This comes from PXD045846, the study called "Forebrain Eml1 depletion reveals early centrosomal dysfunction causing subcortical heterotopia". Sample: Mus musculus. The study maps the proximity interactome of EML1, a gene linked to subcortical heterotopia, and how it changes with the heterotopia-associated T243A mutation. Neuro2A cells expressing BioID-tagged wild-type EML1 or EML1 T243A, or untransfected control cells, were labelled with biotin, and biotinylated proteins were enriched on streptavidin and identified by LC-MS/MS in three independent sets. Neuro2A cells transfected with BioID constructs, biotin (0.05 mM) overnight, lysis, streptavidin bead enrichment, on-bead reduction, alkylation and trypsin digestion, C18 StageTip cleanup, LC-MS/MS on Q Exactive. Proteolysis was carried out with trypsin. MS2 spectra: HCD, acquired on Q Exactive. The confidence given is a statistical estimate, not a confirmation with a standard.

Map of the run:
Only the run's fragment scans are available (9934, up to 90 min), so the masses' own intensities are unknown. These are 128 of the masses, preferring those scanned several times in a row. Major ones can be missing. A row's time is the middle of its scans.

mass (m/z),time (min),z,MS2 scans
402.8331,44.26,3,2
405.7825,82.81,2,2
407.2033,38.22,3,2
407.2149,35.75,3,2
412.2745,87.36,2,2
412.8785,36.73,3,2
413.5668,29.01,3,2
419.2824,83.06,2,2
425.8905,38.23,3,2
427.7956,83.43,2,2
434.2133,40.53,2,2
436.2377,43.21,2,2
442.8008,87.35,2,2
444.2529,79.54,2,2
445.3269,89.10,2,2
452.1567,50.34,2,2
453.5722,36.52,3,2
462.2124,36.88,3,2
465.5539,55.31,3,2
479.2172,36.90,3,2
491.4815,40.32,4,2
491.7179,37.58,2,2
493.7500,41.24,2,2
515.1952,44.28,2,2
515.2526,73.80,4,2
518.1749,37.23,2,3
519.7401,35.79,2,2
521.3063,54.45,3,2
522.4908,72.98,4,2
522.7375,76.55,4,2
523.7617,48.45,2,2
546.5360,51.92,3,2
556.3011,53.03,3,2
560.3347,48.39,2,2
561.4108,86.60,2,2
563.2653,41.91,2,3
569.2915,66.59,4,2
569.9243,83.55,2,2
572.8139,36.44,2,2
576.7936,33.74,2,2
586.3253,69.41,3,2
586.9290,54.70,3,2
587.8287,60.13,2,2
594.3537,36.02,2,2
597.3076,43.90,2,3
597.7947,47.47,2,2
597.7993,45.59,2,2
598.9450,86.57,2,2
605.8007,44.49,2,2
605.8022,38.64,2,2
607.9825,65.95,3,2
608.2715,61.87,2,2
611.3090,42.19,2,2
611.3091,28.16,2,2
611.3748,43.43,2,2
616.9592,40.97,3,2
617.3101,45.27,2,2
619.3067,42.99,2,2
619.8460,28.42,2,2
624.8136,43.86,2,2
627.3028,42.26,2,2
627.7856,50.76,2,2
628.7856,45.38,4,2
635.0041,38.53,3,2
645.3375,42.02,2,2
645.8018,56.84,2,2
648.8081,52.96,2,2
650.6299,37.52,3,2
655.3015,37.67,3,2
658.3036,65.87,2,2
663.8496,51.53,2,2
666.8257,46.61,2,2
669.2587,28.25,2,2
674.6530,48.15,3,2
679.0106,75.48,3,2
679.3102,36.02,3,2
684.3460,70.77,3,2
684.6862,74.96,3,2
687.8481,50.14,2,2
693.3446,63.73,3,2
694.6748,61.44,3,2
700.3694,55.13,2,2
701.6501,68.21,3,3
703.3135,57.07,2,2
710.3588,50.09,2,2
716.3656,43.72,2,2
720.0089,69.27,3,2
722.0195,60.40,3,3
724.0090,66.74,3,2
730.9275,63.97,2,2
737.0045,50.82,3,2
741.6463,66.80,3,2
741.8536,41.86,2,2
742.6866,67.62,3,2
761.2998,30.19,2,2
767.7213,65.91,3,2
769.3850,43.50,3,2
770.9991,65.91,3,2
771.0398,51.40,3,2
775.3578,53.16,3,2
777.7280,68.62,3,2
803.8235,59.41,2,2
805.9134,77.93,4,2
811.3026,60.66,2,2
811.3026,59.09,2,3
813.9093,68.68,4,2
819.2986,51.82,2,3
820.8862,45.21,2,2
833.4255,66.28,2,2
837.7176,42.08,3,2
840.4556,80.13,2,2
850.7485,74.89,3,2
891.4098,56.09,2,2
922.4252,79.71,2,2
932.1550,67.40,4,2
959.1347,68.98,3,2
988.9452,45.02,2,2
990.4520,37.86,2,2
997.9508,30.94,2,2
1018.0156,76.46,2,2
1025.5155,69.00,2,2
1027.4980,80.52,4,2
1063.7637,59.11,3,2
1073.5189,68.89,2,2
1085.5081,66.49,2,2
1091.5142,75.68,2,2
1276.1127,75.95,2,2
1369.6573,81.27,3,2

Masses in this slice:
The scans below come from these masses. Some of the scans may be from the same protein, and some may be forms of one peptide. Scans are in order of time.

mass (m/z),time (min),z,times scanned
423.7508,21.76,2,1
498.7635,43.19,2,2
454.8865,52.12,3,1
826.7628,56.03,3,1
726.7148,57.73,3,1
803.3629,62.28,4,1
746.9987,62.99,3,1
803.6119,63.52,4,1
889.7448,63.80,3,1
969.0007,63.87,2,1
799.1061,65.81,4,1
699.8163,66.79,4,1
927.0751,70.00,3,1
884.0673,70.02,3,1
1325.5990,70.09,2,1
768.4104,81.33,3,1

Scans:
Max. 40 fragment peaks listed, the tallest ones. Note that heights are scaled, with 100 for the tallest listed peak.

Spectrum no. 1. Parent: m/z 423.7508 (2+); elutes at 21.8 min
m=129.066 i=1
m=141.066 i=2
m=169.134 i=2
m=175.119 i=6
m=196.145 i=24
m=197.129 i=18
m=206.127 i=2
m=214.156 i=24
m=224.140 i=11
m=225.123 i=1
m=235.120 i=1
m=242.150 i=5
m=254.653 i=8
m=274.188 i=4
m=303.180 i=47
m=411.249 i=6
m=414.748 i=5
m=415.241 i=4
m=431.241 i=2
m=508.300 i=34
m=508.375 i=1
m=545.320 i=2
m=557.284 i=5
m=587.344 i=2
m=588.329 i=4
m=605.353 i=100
Putative IDs:
* QLPPHVR	confident
Protein: Echinoderm microtubule-associated protein-like 1 (Eml1, Q05BC3)
Matched peaks: 175.119 -> y1, 214.156 -> a2, 224.140 -> b2-H2O, 225.123 -> b2-NH3, 235.120 -> int. PH, 242.150 -> b2, 254.653 -> y4++, 274.188 -> y2, 303.180 -> y5++, 411.249 -> y3, 414.748 -> parent-H2O++, 415.241 -> parent-NH3++, 431.241 -> int. PPHV, 508.300 -> y4, 588.329 -> y5-NH3, 605.353 -> y5

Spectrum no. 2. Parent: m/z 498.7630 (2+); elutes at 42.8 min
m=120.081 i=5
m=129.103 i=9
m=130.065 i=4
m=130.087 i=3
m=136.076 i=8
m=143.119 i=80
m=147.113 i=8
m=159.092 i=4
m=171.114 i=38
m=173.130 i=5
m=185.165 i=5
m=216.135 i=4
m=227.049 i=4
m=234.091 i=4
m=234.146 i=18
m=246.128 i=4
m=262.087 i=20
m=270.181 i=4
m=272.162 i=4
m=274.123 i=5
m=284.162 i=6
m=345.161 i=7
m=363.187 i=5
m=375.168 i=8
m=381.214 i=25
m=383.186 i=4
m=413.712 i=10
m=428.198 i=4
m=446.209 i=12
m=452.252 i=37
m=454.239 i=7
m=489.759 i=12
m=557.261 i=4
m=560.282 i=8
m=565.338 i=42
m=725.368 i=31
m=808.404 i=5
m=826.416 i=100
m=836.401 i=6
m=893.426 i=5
Putative IDs:
* AVTC[Carbamidomethyl]IAFSK	confident
Protein: Echinoderm microtubule-associated protein-like 1 (Eml1, Q05BC3)
Matched peaks: 120.081 -> imm. F, 129.103 -> y1-H2O, 130.087 -> y1-NH3, 143.119 -> a2, 147.113 -> y1, 171.114 -> b2, 216.135 -> y2-H2O, 234.091 -> int. TC[Carbamidomethyl]-CO, 234.146 -> y2, 246.128 -> int. C[Carbamidomethyl]I-CO, 262.087 -> int. TC[Carbamidomethyl], 272.162 -> b3, 274.123 -> int. C[Carbamidomethyl]I, 345.161 -> int. C[Carbamidomethyl]IA, 363.187 -> y6++, 381.214 -> y3, 413.712 -> y7++, 446.209 -> int. TC[Carbamidomethyl]IA, 452.252 -> y4, 454.239 -> y8-H2O++, 489.759 -> parent-H2O++, 565.338 -> y5, 725.368 -> y6, 808.404 -> y7-H2O, 826.416 -> y7

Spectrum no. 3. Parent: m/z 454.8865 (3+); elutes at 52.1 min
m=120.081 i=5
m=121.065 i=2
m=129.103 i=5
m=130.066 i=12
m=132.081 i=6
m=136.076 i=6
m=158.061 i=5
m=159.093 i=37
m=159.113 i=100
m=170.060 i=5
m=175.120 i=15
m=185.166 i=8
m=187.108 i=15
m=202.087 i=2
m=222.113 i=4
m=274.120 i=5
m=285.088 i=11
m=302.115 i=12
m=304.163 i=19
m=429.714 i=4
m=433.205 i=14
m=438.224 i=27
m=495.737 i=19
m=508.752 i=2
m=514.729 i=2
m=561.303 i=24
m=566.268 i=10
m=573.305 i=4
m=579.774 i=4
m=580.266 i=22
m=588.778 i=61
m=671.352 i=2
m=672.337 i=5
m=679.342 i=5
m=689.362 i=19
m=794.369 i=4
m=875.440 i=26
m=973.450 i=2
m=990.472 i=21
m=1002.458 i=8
Putative IDs:
* SVWDWQKEER	confident
Protein: Echinoderm microtubule-associated protein-like 1 (Eml1, Q05BC3)
Matched peaks: 159.093 -> imm. W, 159.113 -> a2, 175.120 -> y1, 187.108 -> b2, 274.120 -> int. WD-CO, 302.115 -> int. WD, 304.163 -> y2, 429.714 -> y6-NH3++, 433.205 -> y3, 438.224 -> y6++, 495.737 -> y7++, 561.303 -> y4, 579.774 -> y8-H2O++, 580.266 -> y8-NH3++, 588.778 -> y8++, 671.352 -> y5-H2O, 672.337 -> y5-NH3, 689.362 -> y5, 875.440 -> y6, 973.450 -> y7-NH3, 990.472 -> y7

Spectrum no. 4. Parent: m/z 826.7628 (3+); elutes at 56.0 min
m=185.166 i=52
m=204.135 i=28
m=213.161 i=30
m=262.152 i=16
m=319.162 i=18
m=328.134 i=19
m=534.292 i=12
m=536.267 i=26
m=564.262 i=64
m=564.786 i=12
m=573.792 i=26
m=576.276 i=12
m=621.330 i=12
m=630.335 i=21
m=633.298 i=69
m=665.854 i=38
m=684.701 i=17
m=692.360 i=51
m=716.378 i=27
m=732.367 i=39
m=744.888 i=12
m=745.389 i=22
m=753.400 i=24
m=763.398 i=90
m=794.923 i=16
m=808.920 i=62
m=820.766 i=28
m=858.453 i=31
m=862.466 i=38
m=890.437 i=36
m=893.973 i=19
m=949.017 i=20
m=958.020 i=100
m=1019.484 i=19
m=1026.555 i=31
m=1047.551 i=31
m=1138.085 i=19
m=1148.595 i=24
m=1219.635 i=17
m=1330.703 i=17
Putative IDs:
* C[Pyro-carbamidomethyl]LAVHPDRITIATGQVAGTSKDGK	likely
Protein: Echinoderm microtubule-associated protein-like 1 (Eml1, Q05BC3), if the peptide is right
Matched peaks: 204.135 -> y2, 319.162 -> y3, 328.134 -> b3, 534.292 -> y5, 536.267 -> a5, 564.262 -> b5, 564.786 -> b10-H2O++, 573.792 -> b10++, 621.330 -> b11-H2O++, 630.335 -> b11++, 665.854 -> b12++, 692.360 -> y7, 716.378 -> b13++, 744.888 -> b14++, 745.389 -> y8-H2O, 763.398 -> y8, 808.920 -> b15++, 820.766 -> parent-H2O+++, 858.453 -> b16++, 862.466 -> y9, 893.973 -> b17++, 949.017 -> y19-H2O++, 958.020 -> y19++, 1026.555 -> y20++, 1047.551 -> y11, 1138.085 -> b22++, 1148.595 -> y12, 1219.635 -> y13, 1330.703 -> b12

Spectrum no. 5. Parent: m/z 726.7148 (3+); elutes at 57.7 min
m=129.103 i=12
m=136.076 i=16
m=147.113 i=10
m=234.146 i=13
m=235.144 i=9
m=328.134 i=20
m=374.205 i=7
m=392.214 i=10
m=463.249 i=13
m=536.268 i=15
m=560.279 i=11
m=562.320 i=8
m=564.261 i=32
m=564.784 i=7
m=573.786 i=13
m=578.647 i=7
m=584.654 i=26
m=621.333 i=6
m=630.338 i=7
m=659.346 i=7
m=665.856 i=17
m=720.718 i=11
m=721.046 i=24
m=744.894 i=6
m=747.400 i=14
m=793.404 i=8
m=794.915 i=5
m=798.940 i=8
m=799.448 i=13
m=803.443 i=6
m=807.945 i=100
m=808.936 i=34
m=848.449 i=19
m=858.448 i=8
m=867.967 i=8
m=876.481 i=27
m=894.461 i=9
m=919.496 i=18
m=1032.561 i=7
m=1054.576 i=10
Putative IDs:
* C[Pyro-carbamidomethyl]LAVHPDRITIATGQVAGTSK	likely
Protein: Echinoderm microtubule-associated protein-like 1 (Eml1, Q05BC3), if the peptide is right
Matched peaks: 129.103 -> y1-H2O, 147.113 -> y1, 234.146 -> y2, 328.134 -> b3, 374.205 -> y8++, 392.214 -> y4, 463.249 -> y5, 536.268 -> a5, 562.320 -> y6, 564.261 -> b5, 564.784 -> b10-H2O++, 573.786 -> b10++, 621.333 -> b11-H2O++, 630.338 -> b11++, 665.856 -> b12++, 720.718 -> parent-H2O+++, 721.046 -> parent-NH3+++, 744.894 -> b14++, 747.400 -> y8, 798.940 -> y16-H2O++, 799.448 -> y16-H2O++ iso1, 807.945 -> y16++, 848.449 -> y9, 858.448 -> b16++, 867.967 -> y17-NH3++, 876.481 -> y17++, 919.496 -> y10, 1032.561 -> y11

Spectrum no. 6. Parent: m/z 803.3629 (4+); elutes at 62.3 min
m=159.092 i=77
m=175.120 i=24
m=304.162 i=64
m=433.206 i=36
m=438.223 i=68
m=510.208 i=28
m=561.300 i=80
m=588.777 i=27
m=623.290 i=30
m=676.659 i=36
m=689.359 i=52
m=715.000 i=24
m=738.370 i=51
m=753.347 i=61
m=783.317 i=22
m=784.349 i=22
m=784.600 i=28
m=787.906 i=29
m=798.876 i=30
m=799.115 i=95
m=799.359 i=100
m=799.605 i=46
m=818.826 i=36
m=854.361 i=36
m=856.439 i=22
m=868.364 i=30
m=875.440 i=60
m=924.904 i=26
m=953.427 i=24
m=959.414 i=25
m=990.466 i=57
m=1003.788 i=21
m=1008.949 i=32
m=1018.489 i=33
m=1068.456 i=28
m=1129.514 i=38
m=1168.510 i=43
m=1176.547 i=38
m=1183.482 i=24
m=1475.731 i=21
Relative to scan 3, the neutral mass is about 1847.78 Da heavier. Recurring here: scan 3's y2, y3, y4, y5, y6, y6++, y7 and y8++.
Putative IDs:
* SNGGGHLC[Carbamidomethyl]AVDDSNDHVLSVWDWQKEER	confident
Protein: Echinoderm microtubule-associated protein-like 1 (Eml1, Q05BC3)
Matched peaks: 159.092 -> imm. W, 175.120 -> y1, 304.162 -> y2, 433.206 -> y3, 438.223 -> y6++, 510.208 -> b6, 561.300 -> y4, 588.777 -> y8++, 623.290 -> b7, 676.659 -> y16+++, 689.359 -> y5, 715.000 -> y17+++, 738.370 -> y11++, 753.347 -> y18+++, 783.317 -> b8, 787.906 -> y12++, 799.115 -> parent-NH3++++, 799.359 -> parent-NH3++++ iso1, 799.605 -> parent-NH3++++ iso2, 818.826 -> b16++, 854.361 -> b9, 856.439 -> y13++, 868.364 -> b17++, 875.440 -> y6, 924.904 -> b18++, 953.427 -> b10, 959.414 -> b19-H2O++, 990.466 -> y7, 1003.788 -> y26+++, 1008.949 -> b20-H2O++, 1068.456 -> b11, 1129.514 -> y18++, 1168.510 -> b22++, 1176.547 -> y8, 1183.482 -> b12, 1475.731 -> y11

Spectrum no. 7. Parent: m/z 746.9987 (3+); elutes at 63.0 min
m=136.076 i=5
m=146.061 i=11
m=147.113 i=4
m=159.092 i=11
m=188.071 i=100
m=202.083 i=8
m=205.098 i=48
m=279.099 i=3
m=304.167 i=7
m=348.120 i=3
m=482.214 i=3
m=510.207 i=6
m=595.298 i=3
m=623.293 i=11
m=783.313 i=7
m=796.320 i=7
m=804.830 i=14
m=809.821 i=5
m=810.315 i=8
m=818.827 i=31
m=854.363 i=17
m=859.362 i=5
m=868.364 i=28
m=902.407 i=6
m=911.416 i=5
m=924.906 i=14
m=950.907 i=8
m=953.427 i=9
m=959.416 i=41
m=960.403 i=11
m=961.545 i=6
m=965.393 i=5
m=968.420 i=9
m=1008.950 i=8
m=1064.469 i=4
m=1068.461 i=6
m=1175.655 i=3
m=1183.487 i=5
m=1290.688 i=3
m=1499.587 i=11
Against scan 6, the neutral mass is about 971.45 Da lighter. Shared peaks include that scan's b7, b9, b10, b11, b12, b16++, b17++ and b18++. Moved by the same mass: that scan's y8 to 205.098 (y1 here).
Putative IDs:
* SNGGGHLC[Carbamidomethyl]AVDDSNDHVLSVW	confident
Protein: Echinoderm microtubule-associated protein-like 1 (Eml1, Q05BC3)
Matched peaks: 159.092 -> imm. W, 202.083 -> b2, 205.098 -> y1, 304.167 -> y2, 482.214 -> a6, 510.207 -> b6, 595.298 -> a7, 623.293 -> b7, 809.821 -> b16-H2O++, 810.315 -> b16-NH3++, 818.827 -> b16++, 854.363 -> b9, 859.362 -> b17-H2O++, 868.364 -> b17++, 924.906 -> b18++, 953.427 -> b10, 959.416 -> b19-H2O++, 968.420 -> b19++, 1008.950 -> b20-H2O++, 1068.461 -> b11, 1183.487 -> b12, 1499.587 -> b15

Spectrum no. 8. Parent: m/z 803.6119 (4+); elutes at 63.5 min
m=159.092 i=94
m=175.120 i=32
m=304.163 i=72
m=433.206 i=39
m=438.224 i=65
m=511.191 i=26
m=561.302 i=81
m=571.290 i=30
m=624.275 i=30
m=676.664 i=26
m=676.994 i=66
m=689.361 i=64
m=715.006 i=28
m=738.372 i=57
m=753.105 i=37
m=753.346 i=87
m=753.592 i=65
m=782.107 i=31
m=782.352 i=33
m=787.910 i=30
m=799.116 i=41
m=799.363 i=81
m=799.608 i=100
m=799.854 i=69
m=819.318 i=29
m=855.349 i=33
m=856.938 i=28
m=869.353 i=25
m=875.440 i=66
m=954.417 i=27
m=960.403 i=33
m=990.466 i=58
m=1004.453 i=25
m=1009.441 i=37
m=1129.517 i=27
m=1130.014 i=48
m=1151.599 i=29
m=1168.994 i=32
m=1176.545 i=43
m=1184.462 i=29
Against scan 6, the neutral mass is about 1.00 Da heavier. Recurring here: scan 6's y7, y8, y11++, y12++, y16+++, y17+++, y18++ and y18+++. Moved by the same mass: scan 6's b6 to 511.191, b7 to 624.275, b9 to 855.349, b10 to 954.417, b12 to 1184.462.
Putative IDs:
* SN[Deamidated]GGGHLC[Carbamidomethyl]AVDDSNDHVLSVWDWQKEER	probable
Protein: Echinoderm microtubule-associated protein-like 1 (Eml1, Q05BC3)
Matched peaks: 159.092 -> imm. W, 175.120 -> y1, 304.163 -> y2, 433.206 -> y3, 438.224 -> y6++, 511.191 -> b6, 561.302 -> y4, 571.290 -> y13+++, 624.275 -> b7, 676.664 -> y16+++, 689.361 -> y5, 715.006 -> y17+++, 738.372 -> y11++, 753.346 -> y18+++, 787.910 -> y12++, 799.116 -> parent-H2O++++, 799.363 -> parent-NH3++++, 799.608 -> parent-NH3++++ iso1, 799.854 -> parent-NH3++++ iso2, 819.318 -> b16++, 855.349 -> b9, 875.440 -> y6, 954.417 -> b10, 960.403 -> b19-NH3++, 990.466 -> y7, 1009.441 -> b20-H2O++, 1129.517 -> y18++, 1130.014 -> y18++ iso1, 1168.994 -> b22++, 1176.545 -> y8, 1184.462 -> b12

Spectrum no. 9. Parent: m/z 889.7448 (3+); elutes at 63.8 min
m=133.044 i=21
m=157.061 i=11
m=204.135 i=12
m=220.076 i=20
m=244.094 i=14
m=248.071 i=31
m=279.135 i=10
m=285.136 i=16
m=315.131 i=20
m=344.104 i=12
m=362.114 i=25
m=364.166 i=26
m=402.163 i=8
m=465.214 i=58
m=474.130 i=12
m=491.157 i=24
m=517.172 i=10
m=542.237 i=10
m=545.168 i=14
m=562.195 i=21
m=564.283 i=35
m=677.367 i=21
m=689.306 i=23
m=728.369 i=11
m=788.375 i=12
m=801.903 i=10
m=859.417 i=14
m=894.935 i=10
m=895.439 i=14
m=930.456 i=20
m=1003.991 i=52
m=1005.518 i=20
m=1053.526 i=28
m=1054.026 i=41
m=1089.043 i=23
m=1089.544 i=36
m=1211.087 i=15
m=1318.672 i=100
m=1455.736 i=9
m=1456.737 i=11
Putative IDs:
* C[Carbamidomethyl]SNEAVFAADFHPTDTNIIVTC[Carbamidomethyl]GK	confident
Protein: Echinoderm microtubule-associated protein-like 1 (Eml1, Q05BC3)
Matched peaks: 133.044 -> a1, 204.135 -> y2, 220.076 -> a2, 244.094 -> int. NE, 248.071 -> b2, 285.136 -> int. FH, 315.131 -> int. NEA, 344.104 -> b3-H2O, 362.114 -> b3, 364.166 -> y3, 402.163 -> int. SNEA, 465.214 -> y4, 474.130 -> b4-NH3, 491.157 -> b4, 545.168 -> b5-NH3, 562.195 -> b5, 564.283 -> y5, 677.367 -> y6, 728.369 -> y13++, 801.903 -> y14++, 859.417 -> y15++, 894.935 -> y16++, 895.439 -> y16++ iso1, 930.456 -> y17++, 1003.991 -> y18++, 1053.526 -> y19++, 1054.026 -> y19++ iso1, 1089.043 -> y20++, 1089.544 -> y20++ iso1, 1318.672 -> y12, 1455.736 -> y13, 1456.737 -> y13 iso1

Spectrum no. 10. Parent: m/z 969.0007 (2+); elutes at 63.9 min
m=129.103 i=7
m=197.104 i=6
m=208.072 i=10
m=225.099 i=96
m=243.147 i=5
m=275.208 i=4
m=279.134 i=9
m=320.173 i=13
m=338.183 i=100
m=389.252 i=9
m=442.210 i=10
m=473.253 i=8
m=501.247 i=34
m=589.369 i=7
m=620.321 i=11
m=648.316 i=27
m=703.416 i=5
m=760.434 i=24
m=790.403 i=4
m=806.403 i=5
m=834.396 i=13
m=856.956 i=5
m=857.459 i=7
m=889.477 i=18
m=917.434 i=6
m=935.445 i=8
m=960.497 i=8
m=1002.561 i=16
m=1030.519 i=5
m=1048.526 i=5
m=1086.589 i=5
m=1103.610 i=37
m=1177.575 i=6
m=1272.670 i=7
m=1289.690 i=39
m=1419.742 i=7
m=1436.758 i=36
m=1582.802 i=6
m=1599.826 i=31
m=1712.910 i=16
Putative IDs:
* SHLYFWTLEGNSLNKK	confident
Protein: Echinoderm microtubule-associated protein-like 1 (Eml1, Q05BC3)
Matched peaks: 129.103 -> y1-H2O, 197.104 -> a2, 225.099 -> b2, 243.147 -> int. NK, 275.208 -> y2, 320.173 -> b3-H2O, 338.183 -> b3, 389.252 -> y3, 473.253 -> a4, 501.247 -> b4, 589.369 -> y5, 620.321 -> a5, 648.316 -> b5, 703.416 -> y6, 760.434 -> y7, 806.403 -> a6, 834.396 -> b6, 856.956 -> y14++, 857.459 -> y14++ iso1, 889.477 -> y8, 917.434 -> b7-H2O, 935.445 -> b7, 960.497 -> parent-NH3++, 1002.561 -> y9, 1030.519 -> b8-H2O, 1048.526 -> b8, 1086.589 -> y10-NH3, 1103.610 -> y10, 1177.575 -> b9, 1272.670 -> y11-NH3, 1289.690 -> y11, 1419.742 -> y12-NH3, 1436.758 -> y12, 1582.802 -> y13-NH3, 1599.826 -> y13, 1712.910 -> y14

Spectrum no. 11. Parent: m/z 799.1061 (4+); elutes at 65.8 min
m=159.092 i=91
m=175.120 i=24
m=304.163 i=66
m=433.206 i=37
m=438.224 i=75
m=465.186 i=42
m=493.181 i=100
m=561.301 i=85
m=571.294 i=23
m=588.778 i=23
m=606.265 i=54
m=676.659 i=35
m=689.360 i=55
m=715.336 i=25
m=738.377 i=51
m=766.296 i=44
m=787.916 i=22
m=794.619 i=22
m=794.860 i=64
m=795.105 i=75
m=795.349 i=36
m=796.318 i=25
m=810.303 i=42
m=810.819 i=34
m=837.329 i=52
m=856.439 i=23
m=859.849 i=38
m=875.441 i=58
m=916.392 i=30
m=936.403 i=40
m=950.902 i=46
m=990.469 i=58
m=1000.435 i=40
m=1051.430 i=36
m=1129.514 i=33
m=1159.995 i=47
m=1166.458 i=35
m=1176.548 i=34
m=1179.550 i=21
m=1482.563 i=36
Against scan 6, the neutral mass is about 17.03 Da lighter. The peaks in common include scan 6's y6++, y7, y8, y8++, y11++, y13++, y16+++ and y18++. Shifted by that mass: that scan's b6 to 493.181, b7 to 606.265, b8 to 766.296, b9 to 837.329, b10 to 936.403.
Putative IDs:
* SN[Ammonia-loss]GGGHLC[Carbamidomethyl]AVDDSNDHVLSVWDWQKEER	likely
Protein: Echinoderm microtubule-associated protein-like 1 (Eml1, Q05BC3), if the peptide is right
Matched peaks: 159.092 -> imm. W, 175.120 -> y1, 304.163 -> y2, 433.206 -> y3, 438.224 -> y6++, 465.186 -> a6, 493.181 -> b6, 561.301 -> y4, 571.294 -> y13+++, 588.778 -> y8++, 606.265 -> b7, 676.659 -> y16+++, 689.360 -> y5, 738.377 -> y11++, 766.296 -> b8, 794.860 -> parent-NH3++++, 795.105 -> parent-NH3++++ iso1, 795.349 -> parent-NH3++++ iso2, 837.329 -> b9, 856.439 -> y13++, 859.849 -> b17++, 875.441 -> y6, 916.392 -> b18++, 936.403 -> b10, 950.902 -> b19-H2O++, 990.469 -> y7, 1000.435 -> b20-H2O++, 1051.430 -> b11, 1129.514 -> y18++, 1159.995 -> b22++, 1166.458 -> b12, 1176.548 -> y8, 1482.563 -> b15

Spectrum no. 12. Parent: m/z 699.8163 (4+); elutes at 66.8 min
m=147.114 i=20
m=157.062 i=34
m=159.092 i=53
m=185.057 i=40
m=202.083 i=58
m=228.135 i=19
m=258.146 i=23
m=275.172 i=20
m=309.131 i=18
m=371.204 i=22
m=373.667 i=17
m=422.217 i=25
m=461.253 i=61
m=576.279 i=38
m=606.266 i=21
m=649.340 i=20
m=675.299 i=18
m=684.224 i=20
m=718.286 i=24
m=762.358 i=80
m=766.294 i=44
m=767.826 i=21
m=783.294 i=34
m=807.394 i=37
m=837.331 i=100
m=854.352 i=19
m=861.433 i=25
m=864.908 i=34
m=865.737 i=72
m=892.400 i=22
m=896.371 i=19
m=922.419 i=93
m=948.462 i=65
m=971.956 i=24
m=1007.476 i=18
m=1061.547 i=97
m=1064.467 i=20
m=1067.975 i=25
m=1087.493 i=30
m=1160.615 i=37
Against scan 6, the neutral mass is about 414.19 Da lighter. Shifted by that mass: that scan's y4 to 147.114 (y1 here), y5 to 275.172 (y2 here), y6 to 461.253 (y3 here), y7 to 576.279 (y4 here), y8 to 762.358 (y5 here).
Putative IDs:
* SNGGGHLC[Carbamidomethyl]AVDDSNDHVLSVWDWQK	confident
Protein: Echinoderm microtubule-associated protein-like 1 (Eml1, Q05BC3)
Matched peaks: 147.114 -> y1, 159.092 -> imm. W, 185.057 -> b2-NH3, 202.083 -> b2, 258.146 -> y2-NH3, 275.172 -> y2, 309.131 -> int. GGGH, 422.217 -> y6-H2O++, 461.253 -> y3, 576.279 -> y4, 606.266 -> b7-NH3, 649.340 -> y10++, 762.358 -> y5, 766.294 -> b8-NH3, 807.394 -> y13++, 837.331 -> b9-NH3, 861.433 -> y6, 864.908 -> y14++, 865.737 -> y23+++, 922.419 -> y15++, 948.462 -> y7, 971.956 -> y16++, 1007.476 -> y17++, 1061.547 -> y8, 1087.493 -> y18++, 1160.615 -> y9

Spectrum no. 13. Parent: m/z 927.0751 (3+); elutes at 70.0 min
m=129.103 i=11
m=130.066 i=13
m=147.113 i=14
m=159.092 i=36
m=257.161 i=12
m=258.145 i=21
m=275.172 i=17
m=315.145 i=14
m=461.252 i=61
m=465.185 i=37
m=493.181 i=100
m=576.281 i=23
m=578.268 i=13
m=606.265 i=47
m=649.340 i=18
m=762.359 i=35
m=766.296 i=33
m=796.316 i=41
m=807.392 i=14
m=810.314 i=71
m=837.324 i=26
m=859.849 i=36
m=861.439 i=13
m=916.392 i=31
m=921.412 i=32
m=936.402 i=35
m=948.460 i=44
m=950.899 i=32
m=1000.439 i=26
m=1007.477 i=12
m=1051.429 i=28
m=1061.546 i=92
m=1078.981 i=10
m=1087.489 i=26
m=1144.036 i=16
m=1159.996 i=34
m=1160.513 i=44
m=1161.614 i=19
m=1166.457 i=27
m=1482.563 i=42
Relative to scan 12, this peptide measures about 17.03 Da lighter. Recurring here: scan 12's y4, y5, y7, y8, y10++, y13++, y17++ and y18++.
Putative IDs:
* SN[Ammonia-loss]GGGHLC[Carbamidomethyl]AVDDSNDHVLSVWDWQK	likely
Protein: Echinoderm microtubule-associated protein-like 1 (Eml1, Q05BC3), if the peptide is right
Matched peaks: 129.103 -> y1-H2O, 147.113 -> y1, 159.092 -> imm. W, 257.161 -> y2-H2O, 258.145 -> y2-NH3, 275.172 -> y2, 315.145 -> int. WQ, 461.252 -> y3, 465.185 -> a6, 493.181 -> b6, 576.281 -> y4, 578.268 -> a7, 606.265 -> b7, 649.340 -> y10++, 762.359 -> y5, 766.296 -> b8, 807.392 -> y13++, 810.314 -> b16++, 859.849 -> b17++, 916.392 -> b18++, 921.412 -> parent-NH3+++, 936.402 -> b10, 948.460 -> y7, 950.899 -> b19-H2O++, 1000.439 -> b20-H2O++, 1007.477 -> y17++, 1051.429 -> b11, 1061.546 -> y8, 1078.981 -> y18-NH3++, 1087.489 -> y18++, 1144.036 -> y19++, 1159.996 -> b22++, 1166.457 -> b12, 1482.563 -> b15

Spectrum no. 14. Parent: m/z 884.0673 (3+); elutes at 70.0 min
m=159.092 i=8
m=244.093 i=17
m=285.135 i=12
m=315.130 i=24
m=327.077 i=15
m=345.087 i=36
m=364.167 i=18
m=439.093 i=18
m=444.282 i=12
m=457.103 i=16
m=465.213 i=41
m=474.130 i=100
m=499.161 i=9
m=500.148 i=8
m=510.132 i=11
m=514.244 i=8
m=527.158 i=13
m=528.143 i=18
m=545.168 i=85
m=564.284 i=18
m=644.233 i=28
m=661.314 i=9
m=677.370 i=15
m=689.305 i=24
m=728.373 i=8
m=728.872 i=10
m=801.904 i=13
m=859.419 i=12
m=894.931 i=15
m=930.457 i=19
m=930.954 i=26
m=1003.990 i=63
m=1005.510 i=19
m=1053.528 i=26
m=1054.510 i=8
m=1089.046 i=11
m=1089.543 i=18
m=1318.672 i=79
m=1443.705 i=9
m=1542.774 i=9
Compared with scan 9, the neutral mass is about 17.03 Da lighter. The peaks in common include scan 9's y13++, y14++, y15++, y16++, y17++, y18++, y19++ and y20++. Shifted by that mass: scan 9's b3 to 345.087, b4 to 474.130, b5 to 545.168.
Putative IDs:
* C[Pyro-carbamidomethyl]SNEAVFAADFHPTDTNIIVTC[Carbamidomethyl]GK	likely
Protein: Echinoderm microtubule-associated protein-like 1 (Eml1, Q05BC3), if the peptide is right
Matched peaks: 244.093 -> int. NE, 285.135 -> int. FH, 315.130 -> int. NEA, 327.077 -> b3-H2O, 345.087 -> b3, 364.167 -> y3, 457.103 -> b4-NH3, 465.213 -> y4, 474.130 -> b4, 527.158 -> b5-H2O, 528.143 -> b5-NH3, 545.168 -> b5, 564.284 -> y5, 644.233 -> b6, 677.370 -> y6, 728.373 -> y13++, 728.872 -> y13++ iso1, 801.904 -> y14++, 859.419 -> y15++, 894.931 -> y16++, 930.457 -> y17++, 930.954 -> y17++ iso1, 1003.990 -> y18++, 1053.528 -> y19++, 1089.046 -> y20++, 1089.543 -> y20++ iso1, 1318.672 -> y12

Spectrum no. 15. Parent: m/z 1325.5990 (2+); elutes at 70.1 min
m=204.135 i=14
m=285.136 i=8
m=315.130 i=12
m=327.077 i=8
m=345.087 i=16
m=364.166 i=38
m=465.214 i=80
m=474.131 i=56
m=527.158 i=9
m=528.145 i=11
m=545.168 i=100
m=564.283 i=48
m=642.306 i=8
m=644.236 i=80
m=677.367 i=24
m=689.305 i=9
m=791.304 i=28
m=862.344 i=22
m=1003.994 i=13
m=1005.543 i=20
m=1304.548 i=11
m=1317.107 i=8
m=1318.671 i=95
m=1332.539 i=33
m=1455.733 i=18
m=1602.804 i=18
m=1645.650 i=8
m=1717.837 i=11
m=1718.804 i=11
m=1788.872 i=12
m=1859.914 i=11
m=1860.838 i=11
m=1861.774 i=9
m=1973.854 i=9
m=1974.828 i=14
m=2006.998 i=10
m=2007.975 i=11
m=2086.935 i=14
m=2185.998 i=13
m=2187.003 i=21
Against scan 9, this peptide measures about 17.03 Da lighter. Recurring here: scan 9's y2, y3, y4, y5, y6, y12, y13 and y18++. Shifted by that mass: scan 9's b3 to 345.087, b4 to 474.131, b5 to 545.168.
Putative IDs:
* C[Pyro-carbamidomethyl]SNEAVFAADFHPTDTNIIVTC[Carbamidomethyl]GK	likely
Protein: Echinoderm microtubule-associated protein-like 1 (Eml1, Q05BC3), if the peptide is right
Matched peaks: 204.135 -> y2, 285.136 -> int. FH, 315.130 -> int. NEA, 327.077 -> b3-H2O, 345.087 -> b3, 364.166 -> y3, 465.214 -> y4, 474.131 -> b4, 527.158 -> b5-H2O, 528.145 -> b5-NH3, 545.168 -> b5, 564.283 -> y5, 644.236 -> b6, 677.367 -> y6, 791.304 -> b7, 862.344 -> b8, 1003.994 -> y18++, 1005.543 -> y9, 1304.548 -> a12, 1318.671 -> y12, 1332.539 -> b12, 1455.733 -> y13, 1602.804 -> y14, 1645.650 -> b15, 1717.837 -> y15, 1788.872 -> y16, 1859.914 -> y17, 1973.854 -> b18, 2086.935 -> b19, 2185.998 -> b20, 2187.003 -> b20 iso1

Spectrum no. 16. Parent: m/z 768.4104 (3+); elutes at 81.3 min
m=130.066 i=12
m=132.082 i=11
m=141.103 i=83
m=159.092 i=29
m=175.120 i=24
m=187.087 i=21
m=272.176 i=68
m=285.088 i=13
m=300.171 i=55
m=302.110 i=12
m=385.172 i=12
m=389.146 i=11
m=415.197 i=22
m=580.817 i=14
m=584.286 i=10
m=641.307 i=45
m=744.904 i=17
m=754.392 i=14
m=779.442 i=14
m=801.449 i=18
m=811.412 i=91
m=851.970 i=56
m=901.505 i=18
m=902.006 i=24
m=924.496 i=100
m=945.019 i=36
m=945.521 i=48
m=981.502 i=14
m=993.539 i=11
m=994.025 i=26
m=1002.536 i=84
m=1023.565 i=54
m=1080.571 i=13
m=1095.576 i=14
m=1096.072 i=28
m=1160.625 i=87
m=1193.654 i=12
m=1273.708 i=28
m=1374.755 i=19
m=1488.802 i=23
Putative IDs:
* IWDSVTLNTLHVIGIGFFDR	confident
Protein: Echinoderm microtubule-associated protein-like 1 (Eml1, Q05BC3)
Matched peaks: 159.092 -> imm. W, 175.120 -> y1, 272.176 -> a2, 300.171 -> b2, 389.146 -> int. WDS, 415.197 -> b3, 580.817 -> y10++, 584.286 -> y4, 641.307 -> y5, 744.904 -> y13++, 754.392 -> y6, 801.449 -> y14++, 811.412 -> y7, 851.970 -> y15++, 901.505 -> y16++, 902.006 -> y16++ iso1, 924.496 -> y8, 945.019 -> y17++, 945.521 -> y17++ iso1, 994.025 -> y18-NH3++, 1002.536 -> y18++, 1023.565 -> y9, 1095.576 -> y19++, 1096.072 -> y19++ iso1, 1160.625 -> y10, 1273.708 -> y11, 1374.755 -> y12, 1488.802 -> y13

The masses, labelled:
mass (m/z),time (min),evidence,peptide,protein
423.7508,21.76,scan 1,QLPPHVR,Eml1
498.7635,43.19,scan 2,AVTC[Carbamidomethyl]IAFSK,Eml1
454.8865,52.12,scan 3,SVWDWQKEER,Eml1
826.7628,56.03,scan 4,C[Pyro-carbamidomethyl]LAVHPDRITIATGQVAGTSKDGK (uncertain),"Eml1, if the peptide is right"
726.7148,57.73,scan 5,C[Pyro-carbamidomethyl]LAVHPDRITIATGQVAGTSK (uncertain),"Eml1, if the peptide is right"
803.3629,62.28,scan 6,SNGGGHLC[Carbamidomethyl]AVDDSNDHVLSVWDWQKEER,Eml1
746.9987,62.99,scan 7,SNGGGHLC[Carbamidomethyl]AVDDSNDHVLSVW,Eml1
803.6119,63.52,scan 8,SN[Deamidated]GGGHLC[Carbamidomethyl]AVDDSNDHVLSVWDWQKEER,Eml1
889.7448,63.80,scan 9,C[Carbamidomethyl]SNEAVFAADFHPTDTNIIVTC[Carbamidomethyl]GK,Eml1
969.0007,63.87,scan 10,SHLYFWTLEGNSLNKK,Eml1
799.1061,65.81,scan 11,SN[Ammonia-loss]GGGHLC[Carbamidomethyl]AVDDSNDHVLSVWDWQKEER (uncertain),"Eml1, if the peptide is right"
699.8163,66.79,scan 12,SNGGGHLC[Carbamidomethyl]AVDDSNDHVLSVWDWQK,Eml1
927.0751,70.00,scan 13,SN[Ammonia-loss]GGGHLC[Carbamidomethyl]AVDDSNDHVLSVWDWQK (uncertain),"Eml1, if the peptide is right"
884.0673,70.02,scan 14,C[Pyro-carbamidomethyl]SNEAVFAADFHPTDTNIIVTC[Carbamidomethyl]GK (uncertain),"Eml1, if the peptide is right"
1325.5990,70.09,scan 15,C[Pyro-carbamidomethyl]SNEAVFAADFHPTDTNIIVTC[Carbamidomethyl]GK (uncertain),"Eml1, if the peptide is right"
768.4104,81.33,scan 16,IWDSVTLNTLHVIGIGFFDR,Eml1

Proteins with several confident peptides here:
- Scans 1, 2, 3, 6, 7, 8, 9, 10, 12 and 16: 9 peptides of Echinoderm microtubule-associated protein-like 1 (Eml1, Q05BC3). These scans cover residues 299-362 and 368-407 of its 814 residues. Scans 4, 5, 11, 13, 14 and 15 may belong here too.